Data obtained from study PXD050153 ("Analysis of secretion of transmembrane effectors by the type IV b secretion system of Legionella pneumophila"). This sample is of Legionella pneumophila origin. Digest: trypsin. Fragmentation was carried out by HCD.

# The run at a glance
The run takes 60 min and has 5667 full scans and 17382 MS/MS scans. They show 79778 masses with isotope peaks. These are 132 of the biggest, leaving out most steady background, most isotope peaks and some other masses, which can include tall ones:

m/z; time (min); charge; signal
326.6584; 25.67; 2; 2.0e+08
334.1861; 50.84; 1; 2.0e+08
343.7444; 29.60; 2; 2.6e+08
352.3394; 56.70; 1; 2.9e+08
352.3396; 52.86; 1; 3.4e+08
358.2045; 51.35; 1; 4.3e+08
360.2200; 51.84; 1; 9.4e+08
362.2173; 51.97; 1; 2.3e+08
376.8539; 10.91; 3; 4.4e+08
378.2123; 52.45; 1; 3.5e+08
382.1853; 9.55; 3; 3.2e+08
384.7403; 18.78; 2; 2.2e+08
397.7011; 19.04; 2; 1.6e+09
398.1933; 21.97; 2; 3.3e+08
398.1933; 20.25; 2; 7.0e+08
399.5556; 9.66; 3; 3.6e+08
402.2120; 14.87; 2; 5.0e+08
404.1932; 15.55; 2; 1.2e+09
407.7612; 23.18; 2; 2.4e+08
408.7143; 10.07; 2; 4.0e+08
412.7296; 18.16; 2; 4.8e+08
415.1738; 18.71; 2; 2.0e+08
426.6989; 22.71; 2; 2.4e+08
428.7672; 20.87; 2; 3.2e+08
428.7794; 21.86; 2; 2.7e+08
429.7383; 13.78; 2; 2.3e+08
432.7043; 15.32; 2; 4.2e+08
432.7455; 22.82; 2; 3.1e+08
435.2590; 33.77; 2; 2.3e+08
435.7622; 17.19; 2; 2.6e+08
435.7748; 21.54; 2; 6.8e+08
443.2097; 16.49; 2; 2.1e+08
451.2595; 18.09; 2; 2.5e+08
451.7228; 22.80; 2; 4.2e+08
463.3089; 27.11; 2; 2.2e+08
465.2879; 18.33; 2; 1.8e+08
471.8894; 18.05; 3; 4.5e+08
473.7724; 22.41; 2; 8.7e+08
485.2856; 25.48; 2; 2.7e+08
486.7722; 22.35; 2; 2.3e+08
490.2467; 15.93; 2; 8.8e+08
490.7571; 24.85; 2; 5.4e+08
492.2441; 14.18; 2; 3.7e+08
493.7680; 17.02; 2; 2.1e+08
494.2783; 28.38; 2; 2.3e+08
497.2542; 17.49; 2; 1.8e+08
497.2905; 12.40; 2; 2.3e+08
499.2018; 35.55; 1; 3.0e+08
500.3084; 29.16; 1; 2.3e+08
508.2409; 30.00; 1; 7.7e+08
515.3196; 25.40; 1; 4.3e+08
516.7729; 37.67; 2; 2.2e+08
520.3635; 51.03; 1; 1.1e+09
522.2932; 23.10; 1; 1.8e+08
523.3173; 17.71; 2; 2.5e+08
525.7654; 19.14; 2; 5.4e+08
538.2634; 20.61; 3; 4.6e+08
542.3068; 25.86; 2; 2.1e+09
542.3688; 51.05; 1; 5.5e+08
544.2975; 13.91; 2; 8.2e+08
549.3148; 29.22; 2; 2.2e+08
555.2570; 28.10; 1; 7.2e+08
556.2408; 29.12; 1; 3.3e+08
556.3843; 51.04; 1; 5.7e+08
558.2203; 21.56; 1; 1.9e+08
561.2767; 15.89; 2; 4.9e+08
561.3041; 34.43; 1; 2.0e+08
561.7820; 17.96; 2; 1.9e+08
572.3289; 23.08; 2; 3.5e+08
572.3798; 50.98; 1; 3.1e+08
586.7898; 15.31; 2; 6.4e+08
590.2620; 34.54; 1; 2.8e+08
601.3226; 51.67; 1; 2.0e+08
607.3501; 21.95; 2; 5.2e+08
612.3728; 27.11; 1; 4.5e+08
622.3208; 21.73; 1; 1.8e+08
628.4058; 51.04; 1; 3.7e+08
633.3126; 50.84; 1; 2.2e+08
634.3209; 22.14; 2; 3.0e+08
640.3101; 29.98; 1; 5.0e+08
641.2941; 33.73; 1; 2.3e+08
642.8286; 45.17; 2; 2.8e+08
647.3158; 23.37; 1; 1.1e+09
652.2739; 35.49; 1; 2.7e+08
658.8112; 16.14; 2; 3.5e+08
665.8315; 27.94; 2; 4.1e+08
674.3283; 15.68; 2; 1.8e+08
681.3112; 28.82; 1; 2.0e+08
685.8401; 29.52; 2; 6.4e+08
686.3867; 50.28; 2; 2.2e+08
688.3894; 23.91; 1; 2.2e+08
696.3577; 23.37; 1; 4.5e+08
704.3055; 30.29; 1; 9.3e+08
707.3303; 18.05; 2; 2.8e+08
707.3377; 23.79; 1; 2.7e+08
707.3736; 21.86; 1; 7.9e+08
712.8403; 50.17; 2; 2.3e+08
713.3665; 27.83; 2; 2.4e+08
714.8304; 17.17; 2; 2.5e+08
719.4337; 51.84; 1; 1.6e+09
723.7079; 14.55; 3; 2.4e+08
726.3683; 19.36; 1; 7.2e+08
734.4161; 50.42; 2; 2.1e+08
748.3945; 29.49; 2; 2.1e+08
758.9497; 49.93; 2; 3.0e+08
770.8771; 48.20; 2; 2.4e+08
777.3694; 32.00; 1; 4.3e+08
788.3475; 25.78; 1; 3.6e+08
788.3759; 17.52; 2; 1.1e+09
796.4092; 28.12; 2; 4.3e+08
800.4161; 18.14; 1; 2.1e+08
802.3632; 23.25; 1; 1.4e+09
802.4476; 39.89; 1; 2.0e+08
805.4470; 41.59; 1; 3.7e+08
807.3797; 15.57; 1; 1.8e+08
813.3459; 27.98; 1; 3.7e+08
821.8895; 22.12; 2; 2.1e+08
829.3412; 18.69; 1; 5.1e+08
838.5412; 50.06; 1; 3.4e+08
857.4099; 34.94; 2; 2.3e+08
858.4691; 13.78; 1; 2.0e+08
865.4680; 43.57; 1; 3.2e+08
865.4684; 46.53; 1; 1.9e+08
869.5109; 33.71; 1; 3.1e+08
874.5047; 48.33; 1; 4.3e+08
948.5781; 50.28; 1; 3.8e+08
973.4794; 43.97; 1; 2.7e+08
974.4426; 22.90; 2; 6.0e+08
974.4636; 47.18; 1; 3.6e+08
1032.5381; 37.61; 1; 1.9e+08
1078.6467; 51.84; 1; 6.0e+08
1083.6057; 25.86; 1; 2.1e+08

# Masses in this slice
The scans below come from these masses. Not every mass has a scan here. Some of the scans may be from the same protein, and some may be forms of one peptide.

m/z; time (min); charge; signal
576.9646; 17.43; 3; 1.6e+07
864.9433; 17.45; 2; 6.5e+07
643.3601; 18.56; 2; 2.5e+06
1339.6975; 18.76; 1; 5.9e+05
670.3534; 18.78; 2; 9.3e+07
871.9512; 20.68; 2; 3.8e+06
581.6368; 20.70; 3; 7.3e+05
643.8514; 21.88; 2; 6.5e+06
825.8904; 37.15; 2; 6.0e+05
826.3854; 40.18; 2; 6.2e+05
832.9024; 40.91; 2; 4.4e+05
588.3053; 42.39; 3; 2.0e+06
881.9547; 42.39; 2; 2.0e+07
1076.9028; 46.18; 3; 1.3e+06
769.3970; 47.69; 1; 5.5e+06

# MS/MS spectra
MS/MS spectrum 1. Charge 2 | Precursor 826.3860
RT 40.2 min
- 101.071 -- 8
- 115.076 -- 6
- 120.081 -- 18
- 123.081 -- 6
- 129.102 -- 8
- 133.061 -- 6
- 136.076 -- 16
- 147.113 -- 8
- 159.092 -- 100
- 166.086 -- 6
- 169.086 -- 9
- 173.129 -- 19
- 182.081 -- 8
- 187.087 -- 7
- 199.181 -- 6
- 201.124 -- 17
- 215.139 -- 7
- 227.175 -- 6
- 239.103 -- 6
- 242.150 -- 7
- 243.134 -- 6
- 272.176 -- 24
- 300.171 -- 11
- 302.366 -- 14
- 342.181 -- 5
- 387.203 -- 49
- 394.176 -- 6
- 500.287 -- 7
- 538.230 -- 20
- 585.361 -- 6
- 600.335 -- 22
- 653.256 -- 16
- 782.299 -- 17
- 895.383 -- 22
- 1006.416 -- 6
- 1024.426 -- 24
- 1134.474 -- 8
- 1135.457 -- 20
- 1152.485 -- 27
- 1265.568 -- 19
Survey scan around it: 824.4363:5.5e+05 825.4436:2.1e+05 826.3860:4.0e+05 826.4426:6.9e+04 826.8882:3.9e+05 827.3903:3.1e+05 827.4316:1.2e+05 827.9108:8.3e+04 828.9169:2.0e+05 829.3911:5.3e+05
What each peak is: 147.11 -> y1 +K, 394.18 -> y3 +C(cam)S, 538.23 -> y5 +GS, 653.26 -> y6 +D, 782.30 -> y7 +Q(deam), 895.38 -> y8 +L, 1024.43 -> y9 +E, 1152.49 -> y10 +Q, 1265.57 -> y11 +I, 201.12 -> b2 +SL, 387.20 -> b3 +W, 500.29 -> b4 +I, 129.10 -> y1-H2O, 1006.42 -> y9-H2O, 1134.47 -> y10-H2O, 1135.46 -> y10-NH3, 173.13 -> a2, 215.14 -> EL-CO internal, 242.15 -> IQ internal, 243.13 -> EL internal, 272.18 -> LW-CO internal, 300.17 -> LW internal, 101.07 -> imm Q, 159.09 -> imm W
Proposed peptide: SLWIQELQ(deam)DGSC(cam)SK
Probability: 0.99
Source protein: IcmE protein (icmE, O53087)

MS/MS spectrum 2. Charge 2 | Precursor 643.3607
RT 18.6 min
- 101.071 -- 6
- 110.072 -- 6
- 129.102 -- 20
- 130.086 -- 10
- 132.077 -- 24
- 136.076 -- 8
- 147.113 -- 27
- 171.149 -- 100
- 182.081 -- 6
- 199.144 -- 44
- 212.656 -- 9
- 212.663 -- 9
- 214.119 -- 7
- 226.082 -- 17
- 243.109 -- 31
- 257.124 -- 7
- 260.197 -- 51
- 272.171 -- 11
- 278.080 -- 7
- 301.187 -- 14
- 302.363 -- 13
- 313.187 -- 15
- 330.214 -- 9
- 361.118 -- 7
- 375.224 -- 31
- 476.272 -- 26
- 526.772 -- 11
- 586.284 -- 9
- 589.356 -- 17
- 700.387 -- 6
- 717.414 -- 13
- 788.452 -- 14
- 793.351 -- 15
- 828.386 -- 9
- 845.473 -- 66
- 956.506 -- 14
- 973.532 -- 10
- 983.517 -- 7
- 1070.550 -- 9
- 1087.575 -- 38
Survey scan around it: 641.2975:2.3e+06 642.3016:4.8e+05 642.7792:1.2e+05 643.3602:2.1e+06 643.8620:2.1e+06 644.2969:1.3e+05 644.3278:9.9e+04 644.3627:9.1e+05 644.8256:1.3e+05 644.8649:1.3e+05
What each peak is: 147.11 -> y1 +K, 260.20 -> y2 +L, 375.22 -> y3 +D, 476.27 -> y4 +T, 589.36 -> y5 +L, 717.41 -> y6 +Q, 788.45 -> y7 +A, 845.47 -> y8 +G, 973.53 -> y9 +Q, 1087.58 -> y10 +N, 199.14 -> b2 +VV, 313.19 -> b3 +N, 129.10 -> y1-H2O, 130.09 -> y1-NH3, 700.39 -> y6-NH3, 956.51 -> y9-NH3, 1070.55 -> y10-NH3, 171.15 -> a2, 214.12 -> VN internal, 243.11 -> NQ internal, 257.12 -> QGA internal, 101.07 -> imm Q
Proposed peptide: VVNQGAQLTDLK
Probability: 0.99
Source protein: IcmE protein (icmE, O53087)

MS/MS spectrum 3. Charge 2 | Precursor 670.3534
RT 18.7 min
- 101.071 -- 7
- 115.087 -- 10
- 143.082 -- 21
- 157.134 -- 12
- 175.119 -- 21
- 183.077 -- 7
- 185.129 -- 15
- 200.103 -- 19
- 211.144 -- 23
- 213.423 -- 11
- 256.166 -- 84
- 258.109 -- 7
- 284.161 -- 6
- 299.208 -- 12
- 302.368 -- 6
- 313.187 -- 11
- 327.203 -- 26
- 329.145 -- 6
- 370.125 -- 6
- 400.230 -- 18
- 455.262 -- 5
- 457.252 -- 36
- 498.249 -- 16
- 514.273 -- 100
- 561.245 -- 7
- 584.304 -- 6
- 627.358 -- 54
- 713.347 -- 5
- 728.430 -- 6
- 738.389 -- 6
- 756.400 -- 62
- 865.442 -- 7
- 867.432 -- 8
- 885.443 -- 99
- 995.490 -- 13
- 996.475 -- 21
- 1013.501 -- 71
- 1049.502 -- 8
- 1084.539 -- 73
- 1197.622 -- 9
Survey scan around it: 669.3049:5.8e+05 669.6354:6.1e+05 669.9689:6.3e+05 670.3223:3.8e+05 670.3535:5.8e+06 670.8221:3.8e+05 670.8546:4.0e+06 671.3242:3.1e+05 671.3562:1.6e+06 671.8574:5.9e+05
What each peak is: 175.12 -> y1 +R, 400.23 -> y3 +PQ, 457.25 -> y4 +G, 514.27 -> y5 +G, 627.36 -> y6 +L, 756.40 -> y7 +E, 885.44 -> y8 +E, 1013.50 -> y9 +Q, 1084.54 -> y10 +A, 1197.62 -> y11 +L, 143.08 -> b2 +AA, 256.17 -> b3 +L, 327.20 -> b4 +A, 455.26 -> b5 +Q, 584.30 -> b6 +E, 713.35 -> b7 +E, 738.39 -> y7-H2O, 867.43 -> y8-H2O, 995.49 -> y9-H2O, 996.48 -> y9-NH3, 498.25 -> y9-H2O++, 865.44 -> b9-H2O, 115.09 -> a2, 299.21 -> a4, 157.13 -> AL-CO internal, 185.13 -> AL internal, 200.10 -> AQ internal, 258.11 -> QE internal, 313.19 -> LAQ internal, 329.15 -> AQE internal, 101.07 -> imm Q
Proposed peptide: AALAQEELGGPQR
Probability: 0.99
Source protein: IcmE protein (icmE, O53087)

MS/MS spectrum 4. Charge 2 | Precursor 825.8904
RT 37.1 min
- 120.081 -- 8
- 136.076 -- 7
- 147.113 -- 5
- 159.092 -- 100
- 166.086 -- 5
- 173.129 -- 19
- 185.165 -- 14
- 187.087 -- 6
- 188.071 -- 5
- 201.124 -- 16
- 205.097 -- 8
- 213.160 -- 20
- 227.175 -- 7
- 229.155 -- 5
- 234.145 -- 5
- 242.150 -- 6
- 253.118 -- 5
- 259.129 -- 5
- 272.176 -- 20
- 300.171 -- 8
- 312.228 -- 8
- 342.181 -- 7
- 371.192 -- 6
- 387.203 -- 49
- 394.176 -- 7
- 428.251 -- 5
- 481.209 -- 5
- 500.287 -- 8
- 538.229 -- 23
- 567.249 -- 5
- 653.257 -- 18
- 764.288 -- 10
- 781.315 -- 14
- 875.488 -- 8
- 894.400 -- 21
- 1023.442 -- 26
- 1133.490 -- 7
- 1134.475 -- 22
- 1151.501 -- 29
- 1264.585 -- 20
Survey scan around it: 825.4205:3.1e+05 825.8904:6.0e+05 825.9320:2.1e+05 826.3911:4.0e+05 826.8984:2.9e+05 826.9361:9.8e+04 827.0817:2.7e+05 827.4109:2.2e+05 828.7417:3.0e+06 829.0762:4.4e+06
Compared with scan 1, the neutral mass is about 0.99 Da lighter. Recurring here: scan 1's b2, b3, b4, y1, y3, y5 and y6. Shifted by that mass: that scan's y7 to 781.32, y8 to 894.40, y9 to 1023.44, y10 to 1151.50, y11 to 1264.59.
What each peak is: 147.11 -> y1 +K, 234.15 -> y2 +S, 394.18 -> y3 +C(cam), 481.21 -> y4 +S, 538.23 -> y5 +G, 653.26 -> y6 +D, 781.32 -> y7 +Q, 894.40 -> y8 +L, 1023.44 -> y9 +E, 1151.50 -> y10 +Q, 1264.59 -> y11 +I, 201.12 -> b2 +SL, 387.20 -> b3 +W, 500.29 -> b4 +I, 764.29 -> y7-NH3, 1133.49 -> y10-H2O, 1134.48 -> y10-NH3, 567.25 -> y10-H2O++, 173.13 -> a2, 242.15 -> IQ internal, 272.18 -> LW-CO internal, 300.17 -> LW internal, 371.19 -> IQE internal, 159.09 -> imm W
Proposed peptide: SLWIQELQDGSC(cam)SK
Probability: 0.90
Source protein: IcmE protein (icmE, O53087)

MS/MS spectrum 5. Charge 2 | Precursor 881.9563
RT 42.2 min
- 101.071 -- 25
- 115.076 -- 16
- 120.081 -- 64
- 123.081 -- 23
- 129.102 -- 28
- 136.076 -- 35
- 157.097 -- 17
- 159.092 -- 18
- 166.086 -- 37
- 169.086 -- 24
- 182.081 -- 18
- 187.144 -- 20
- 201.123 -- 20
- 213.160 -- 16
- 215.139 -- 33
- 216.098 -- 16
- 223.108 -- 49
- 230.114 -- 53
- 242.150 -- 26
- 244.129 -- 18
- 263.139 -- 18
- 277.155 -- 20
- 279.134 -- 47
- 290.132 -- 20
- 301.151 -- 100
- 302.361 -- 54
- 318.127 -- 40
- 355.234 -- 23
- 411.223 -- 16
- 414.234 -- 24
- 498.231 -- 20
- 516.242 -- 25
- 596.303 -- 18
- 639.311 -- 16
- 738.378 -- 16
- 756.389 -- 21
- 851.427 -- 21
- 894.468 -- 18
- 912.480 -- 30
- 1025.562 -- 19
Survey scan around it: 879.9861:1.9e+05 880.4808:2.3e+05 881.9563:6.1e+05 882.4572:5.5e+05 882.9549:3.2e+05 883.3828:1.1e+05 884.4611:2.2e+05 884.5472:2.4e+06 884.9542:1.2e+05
What each peak is: 166.09 -> y1 +F, 223.11 -> y2 +G, 851.43 -> y9, 230.11 -> b2 +TQ, 301.15 -> b3 +A, 414.23 -> b4 +L, 756.39 -> b8, 912.48 -> b10 +GV, 1025.56 -> b11 +I, 639.31 -> b7-H2O, 738.38 -> b8-H2O, 894.47 -> b10-H2O, 129.10 -> GV-CO internal, 157.10 -> GV internal, 213.16 -> VI internal, 216.10 -> SQ internal, 242.15 -> ALG internal, 244.13 -> SGV internal, 101.07 -> imm Q, 120.08 -> imm F
Proposed peptide: TQALGEGVGVIGSQSGVGF
Probability: 0.90
Source protein: IcmE protein (icmE, O53087)

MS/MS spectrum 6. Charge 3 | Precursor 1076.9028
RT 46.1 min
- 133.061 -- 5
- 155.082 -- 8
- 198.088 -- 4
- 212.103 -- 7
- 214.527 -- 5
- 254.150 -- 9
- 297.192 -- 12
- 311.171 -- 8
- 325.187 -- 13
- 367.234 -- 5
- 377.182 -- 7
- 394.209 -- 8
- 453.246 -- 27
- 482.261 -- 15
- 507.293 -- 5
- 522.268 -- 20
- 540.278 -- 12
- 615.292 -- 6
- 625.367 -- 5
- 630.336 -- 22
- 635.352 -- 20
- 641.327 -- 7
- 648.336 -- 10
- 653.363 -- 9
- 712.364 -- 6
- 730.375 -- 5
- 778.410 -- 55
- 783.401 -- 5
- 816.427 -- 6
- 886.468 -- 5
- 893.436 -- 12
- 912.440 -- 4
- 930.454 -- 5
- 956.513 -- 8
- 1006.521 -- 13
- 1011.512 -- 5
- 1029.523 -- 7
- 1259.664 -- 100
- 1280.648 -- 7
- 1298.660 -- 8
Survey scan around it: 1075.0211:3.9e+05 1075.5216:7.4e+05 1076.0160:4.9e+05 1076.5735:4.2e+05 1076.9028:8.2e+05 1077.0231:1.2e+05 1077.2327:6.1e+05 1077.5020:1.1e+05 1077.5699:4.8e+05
What each peak is: 778.41 -> y7, 893.44 -> y8 +D, 1006.52 -> y9 +L, 1259.66 -> y12 +PGV, 630.34 -> y12++, 956.51 -> y19++, 730.38 -> b9, 930.45 -> b11 +AE, 1029.52 -> b12 +V, 212.10 -> b3-H2O, 641.33 -> b8-H2O, 712.36 -> b9-H2O, 783.40 -> b10-H2O, 912.44 -> b11-H2O, 1011.51 -> b12-H2O, 1298.66 -> b15-H2O, 155.08 -> PG internal, 254.15 -> VPG internal, 311.17 -> VPGG internal, 325.19 -> PGGI internal, 367.23 -> IPGV internal, 453.25 -> PGGIQ internal, 482.26 -> PGVLD internal, 540.28 -> PGGIQS internal
Proposed peptide: GATTGSIAAAEVSTVPGGIQSIPGVLDPTAQYAK via the M+1 peak
Probability: 0.60
Alternatives: another sequence or form (confidence 0.40)
Source protein: IcmE protein (icmE, O53087), if the peptide is right

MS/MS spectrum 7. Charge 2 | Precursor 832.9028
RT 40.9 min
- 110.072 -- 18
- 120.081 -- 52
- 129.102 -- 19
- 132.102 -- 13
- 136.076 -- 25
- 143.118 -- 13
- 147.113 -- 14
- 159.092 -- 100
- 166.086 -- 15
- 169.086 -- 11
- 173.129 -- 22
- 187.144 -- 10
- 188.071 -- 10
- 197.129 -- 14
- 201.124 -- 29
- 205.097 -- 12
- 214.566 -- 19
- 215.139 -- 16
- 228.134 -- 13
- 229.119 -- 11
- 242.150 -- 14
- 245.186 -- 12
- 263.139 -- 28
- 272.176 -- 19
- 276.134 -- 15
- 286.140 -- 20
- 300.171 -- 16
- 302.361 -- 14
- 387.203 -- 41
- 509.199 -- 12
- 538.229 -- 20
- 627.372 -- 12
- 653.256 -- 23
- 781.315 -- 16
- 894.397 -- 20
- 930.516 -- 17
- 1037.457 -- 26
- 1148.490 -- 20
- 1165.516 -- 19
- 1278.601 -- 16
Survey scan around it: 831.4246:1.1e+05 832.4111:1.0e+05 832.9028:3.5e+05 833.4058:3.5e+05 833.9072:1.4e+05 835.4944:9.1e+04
Against scan 4, this peptide measures about 14.02 Da heavier. Recurring here: that scan's b2, b3, y1, y5, y6, y7 and y8. Shifted by that mass: that scan's y9 to 1037.46, y10 to 1165.52, y11 to 1278.60.
What each peak is: 147.11 -> y1 +K, 538.23 -> y5, 653.26 -> y6 +D, 781.32 -> y7 +Q, 894.40 -> y8 +L, 1037.46 -> y9 +E(me), 1165.52 -> y10 +Q, 1278.60 -> y11 +I, 201.12 -> b2 +SL, 387.20 -> b3 +W, 129.10 -> y1-H2O, 1148.49 -> y10-NH3, 173.13 -> a2, 242.15 -> IQ internal, 272.18 -> LW-CO internal, 300.17 -> LW internal, 159.09 -> imm W
Proposed peptide: SLWIQE(me)LQDGSC(cam)SK
Probability: 0.90
Source protein: IcmE protein (icmE, O53087)

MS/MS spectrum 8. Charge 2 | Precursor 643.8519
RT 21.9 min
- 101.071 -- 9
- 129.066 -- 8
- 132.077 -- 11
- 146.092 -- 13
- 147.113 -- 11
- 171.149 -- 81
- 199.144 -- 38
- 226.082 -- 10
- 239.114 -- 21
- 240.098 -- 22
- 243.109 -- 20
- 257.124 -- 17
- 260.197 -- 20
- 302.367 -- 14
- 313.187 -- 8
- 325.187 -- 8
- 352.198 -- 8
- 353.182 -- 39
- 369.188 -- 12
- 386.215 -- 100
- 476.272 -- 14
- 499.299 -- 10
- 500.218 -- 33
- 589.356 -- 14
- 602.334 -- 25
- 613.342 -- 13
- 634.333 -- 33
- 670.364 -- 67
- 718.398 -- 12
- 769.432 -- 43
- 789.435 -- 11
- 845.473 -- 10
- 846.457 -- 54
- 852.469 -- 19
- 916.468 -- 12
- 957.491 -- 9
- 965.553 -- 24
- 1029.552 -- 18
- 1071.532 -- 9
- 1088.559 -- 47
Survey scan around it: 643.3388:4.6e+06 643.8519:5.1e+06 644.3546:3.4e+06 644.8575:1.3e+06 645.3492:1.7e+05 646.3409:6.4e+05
Against scan 2, the neutral mass is about 0.98 Da heavier. Shared peaks include scan 2's b2, b3, y1, y2, y4 and y5. Moved by the same mass: scan 2's y6 to 718.40, y7 to 789.44, y8 to 846.46, y10 to 1088.56.
What each peak is: 147.11 -> y1 +K, 260.20 -> y2 +L, 476.27 -> y4 +TD, 589.36 -> y5 +L, 718.40 -> y6 +Q(deam), 789.44 -> y7 +A, 846.46 -> y8 +G, 1088.56 -> y10 +NQ, 199.14 -> b2 +VV, 313.19 -> b3 +N, 386.22 -> y7-H2O++, 957.49 -> y9-NH3, 1071.53 -> y10-NH3, 171.15 -> a2, 129.07 -> GA internal, 243.11 -> NQ internal, 257.12 -> QGA internal, 101.07 -> imm Q
Proposed peptide: VVNQGAQ(deam)LTDLK
Probability: 0.99
Source protein: IcmE protein (icmE, O53087)

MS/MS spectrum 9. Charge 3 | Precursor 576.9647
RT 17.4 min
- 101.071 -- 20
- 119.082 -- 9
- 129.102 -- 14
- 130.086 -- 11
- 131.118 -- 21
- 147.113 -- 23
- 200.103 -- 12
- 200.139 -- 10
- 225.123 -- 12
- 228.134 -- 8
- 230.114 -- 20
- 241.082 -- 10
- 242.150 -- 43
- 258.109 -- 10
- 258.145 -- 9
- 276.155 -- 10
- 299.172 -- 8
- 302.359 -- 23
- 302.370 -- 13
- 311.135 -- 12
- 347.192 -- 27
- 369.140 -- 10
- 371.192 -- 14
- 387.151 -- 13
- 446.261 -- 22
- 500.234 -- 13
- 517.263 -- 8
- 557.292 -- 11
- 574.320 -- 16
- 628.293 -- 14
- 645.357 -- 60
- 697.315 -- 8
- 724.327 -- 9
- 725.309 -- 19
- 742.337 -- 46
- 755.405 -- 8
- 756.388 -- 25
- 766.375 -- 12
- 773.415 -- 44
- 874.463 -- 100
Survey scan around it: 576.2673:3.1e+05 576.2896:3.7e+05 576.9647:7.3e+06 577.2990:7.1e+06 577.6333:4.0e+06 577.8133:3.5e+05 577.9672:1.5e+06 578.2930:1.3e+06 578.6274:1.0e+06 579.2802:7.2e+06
What each peak is: 147.11 -> y1 +K, 276.16 -> y2 +E, 347.19 -> y3 +A, 446.26 -> y4 +V, 574.32 -> y5 +Q, 645.36 -> y6 +A, 773.42 -> y7 +Q, 874.46 -> y8 +T, 242.15 -> b2 +LQ, 371.19 -> b3 +E, 500.23 -> b4 +E, 628.29 -> b5 +Q, 742.34 -> b6 +N, 129.10 -> y1-H2O, 130.09 -> y1-NH3, 258.15 -> y2-H2O, 557.29 -> y5-NH3, 755.41 -> y7-H2O, 756.39 -> y7-NH3, 225.12 -> b2-NH3, 724.33 -> b6-H2O, 725.31 -> b6-NH3, 200.10 -> QA internal, 200.14 -> NI-CO internal, 228.13 -> NI internal, 230.11 -> TQ internal, 258.11 -> QE internal, 299.17 -> AQV internal, 369.14 -> QEE-H2O internal, 387.15 -> QEE internal, 101.07 -> imm Q
Proposed peptide: LQEEQNITQAQVAEK
Probability: 0.99
Source protein: IcmE protein (icmE, O53087)

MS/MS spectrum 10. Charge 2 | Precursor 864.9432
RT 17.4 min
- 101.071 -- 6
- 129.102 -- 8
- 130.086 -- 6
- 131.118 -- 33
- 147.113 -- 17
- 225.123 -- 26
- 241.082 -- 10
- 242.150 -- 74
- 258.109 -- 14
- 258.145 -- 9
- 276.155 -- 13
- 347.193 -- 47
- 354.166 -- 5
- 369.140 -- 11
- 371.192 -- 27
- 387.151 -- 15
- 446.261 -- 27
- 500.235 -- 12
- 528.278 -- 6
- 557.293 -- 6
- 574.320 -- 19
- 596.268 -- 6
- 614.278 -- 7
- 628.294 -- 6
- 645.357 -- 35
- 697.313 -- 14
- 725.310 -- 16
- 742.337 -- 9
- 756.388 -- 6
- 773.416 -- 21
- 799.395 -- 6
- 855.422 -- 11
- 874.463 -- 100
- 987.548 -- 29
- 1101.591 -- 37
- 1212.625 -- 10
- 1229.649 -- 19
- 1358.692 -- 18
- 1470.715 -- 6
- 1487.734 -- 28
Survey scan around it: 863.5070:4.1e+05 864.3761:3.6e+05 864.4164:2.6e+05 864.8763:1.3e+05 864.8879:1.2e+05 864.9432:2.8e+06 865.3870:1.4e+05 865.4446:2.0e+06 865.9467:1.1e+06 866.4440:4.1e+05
Same neutral mass as scan 9, at another charge and at about the same time. Shared peaks include scan 9's y1, y2, y3, y4, y5, y6, y7 and y8.
What each peak is: 147.11 -> y1 +K, 276.16 -> y2 +E, 347.19 -> y3 +A, 446.26 -> y4 +V, 574.32 -> y5 +Q, 645.36 -> y6 +A, 773.42 -> y7 +Q, 874.46 -> y8 +T, 987.55 -> y9 +I, 1101.59 -> y10 +N, 1229.65 -> y11 +Q, 1358.69 -> y12 +E, 1487.73 -> y13 +E, 242.15 -> b2 +LQ, 371.19 -> b3 +E, 500.24 -> b4 +E, 628.29 -> b5 +Q, 742.34 -> b6 +N, 855.42 -> b7 +I, 129.10 -> y1-H2O, 130.09 -> y1-NH3, 258.15 -> y2-H2O, 557.29 -> y5-NH3, 756.39 -> y7-NH3, 1212.63 -> y11-NH3, 1470.72 -> y13-NH3, 799.40 -> y14-H2O++, 225.12 -> b2-NH3, 354.17 -> b3-NH3, 725.31 -> b6-NH3, 258.11 -> QE internal, 369.14 -> QEE-H2O internal, 387.15 -> QEE internal, 101.07 -> imm Q
Proposed peptide: LQEEQNITQAQVAEK
Probability: 0.99
Source protein: IcmE protein (icmE, O53087)

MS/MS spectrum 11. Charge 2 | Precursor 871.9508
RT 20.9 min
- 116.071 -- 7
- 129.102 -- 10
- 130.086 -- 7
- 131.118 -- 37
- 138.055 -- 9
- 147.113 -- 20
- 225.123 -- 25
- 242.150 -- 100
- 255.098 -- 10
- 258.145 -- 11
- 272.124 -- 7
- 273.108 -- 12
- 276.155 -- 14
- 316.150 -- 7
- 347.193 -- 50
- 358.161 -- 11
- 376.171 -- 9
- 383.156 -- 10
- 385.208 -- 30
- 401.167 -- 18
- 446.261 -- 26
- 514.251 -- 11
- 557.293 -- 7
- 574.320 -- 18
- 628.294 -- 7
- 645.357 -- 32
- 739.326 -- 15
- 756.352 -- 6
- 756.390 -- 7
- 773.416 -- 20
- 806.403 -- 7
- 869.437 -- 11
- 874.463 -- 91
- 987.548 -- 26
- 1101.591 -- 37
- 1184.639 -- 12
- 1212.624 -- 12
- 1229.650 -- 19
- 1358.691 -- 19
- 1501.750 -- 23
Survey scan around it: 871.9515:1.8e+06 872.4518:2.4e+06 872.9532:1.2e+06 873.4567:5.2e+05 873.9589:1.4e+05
Against scan 9, the neutral mass is about 14.01 Da heavier. The peaks in common include that scan's y1, y2, y3, y4, y5, y6, y7 and y8. Shifted by that mass: that scan's b3 to 385.21, b4 to 514.25, b6 to 756.35.
What each peak is: 147.11 -> y1 +K, 276.16 -> y2 +E, 347.19 -> y3 +A, 446.26 -> y4 +V, 574.32 -> y5 +Q, 645.36 -> y6 +A, 773.42 -> y7 +Q, 874.46 -> y8 +T, 987.55 -> y9 +I, 1101.59 -> y10 +N, 1229.65 -> y11 +Q, 1358.69 -> y12 +E, 1501.75 -> y13 +E(me), 242.15 -> b2 +LQ, 385.21 -> b3 +E(me), 514.25 -> b4 +E, 756.35 -> b6 +QN, 869.44 -> b7 +I, 129.10 -> y1-H2O, 130.09 -> y1-NH3, 258.15 -> y2-H2O, 557.29 -> y5-NH3, 756.39 -> y7-NH3, 1212.62 -> y11-NH3, 806.40 -> y14-H2O++, 225.12 -> b2-NH3, 739.33 -> b6-NH3, 255.10 -> E(me)E-H2O internal, 272.12 -> QE(me) internal, 273.11 -> E(me)E internal, 383.16 -> QE(me)E-H2O internal, 401.17 -> QE(me)E internal
Proposed peptide: LQE(me)EQNITQAQVAEK
Probability: 0.90
Source protein: IcmE protein (icmE, O53087)

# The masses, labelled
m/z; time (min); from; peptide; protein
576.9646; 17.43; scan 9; LQEEQNITQAQVAEK; icmE
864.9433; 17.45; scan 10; LQEEQNITQAQVAEK; icmE
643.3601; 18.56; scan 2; VVNQGAQLTDLK; icmE
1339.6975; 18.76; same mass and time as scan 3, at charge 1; AALAQEELGGPQR; icmE
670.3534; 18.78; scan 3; AALAQEELGGPQR; icmE
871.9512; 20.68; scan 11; LQE(me)EQNITQAQVAEK; icmE
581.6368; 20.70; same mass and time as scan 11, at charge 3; LQE(me)EQNITQAQVAEK; icmE
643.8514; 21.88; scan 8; VVNQGAQ(deam)LTDLK; icmE
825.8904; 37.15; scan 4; SLWIQELQDGSC(cam)SK; icmE
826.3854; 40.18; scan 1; SLWIQELQ(deam)DGSC(cam)SK; icmE
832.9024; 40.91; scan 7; SLWIQE(me)LQDGSC(cam)SK; icmE
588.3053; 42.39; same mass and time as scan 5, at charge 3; TQALGEGVGVIGSQSGVGF; icmE
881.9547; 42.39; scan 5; TQALGEGVGVIGSQSGVGF; icmE
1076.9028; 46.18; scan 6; GATTGSIAAAEVSTVPGGIQSIPGVLDPTAQYAK via the M+1 peak (uncertain); icmE, if the peptide is right
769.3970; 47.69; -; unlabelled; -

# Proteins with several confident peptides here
- Scans 1, 2, 3, 4, 5, 7, 8, 9, 10 and 11: 5 peptides of IcmE protein (icmE, O53087). These scans cover residues 75-89, 101-146 and 152-163 of its 1048 residues. Scan 6 may belong here too.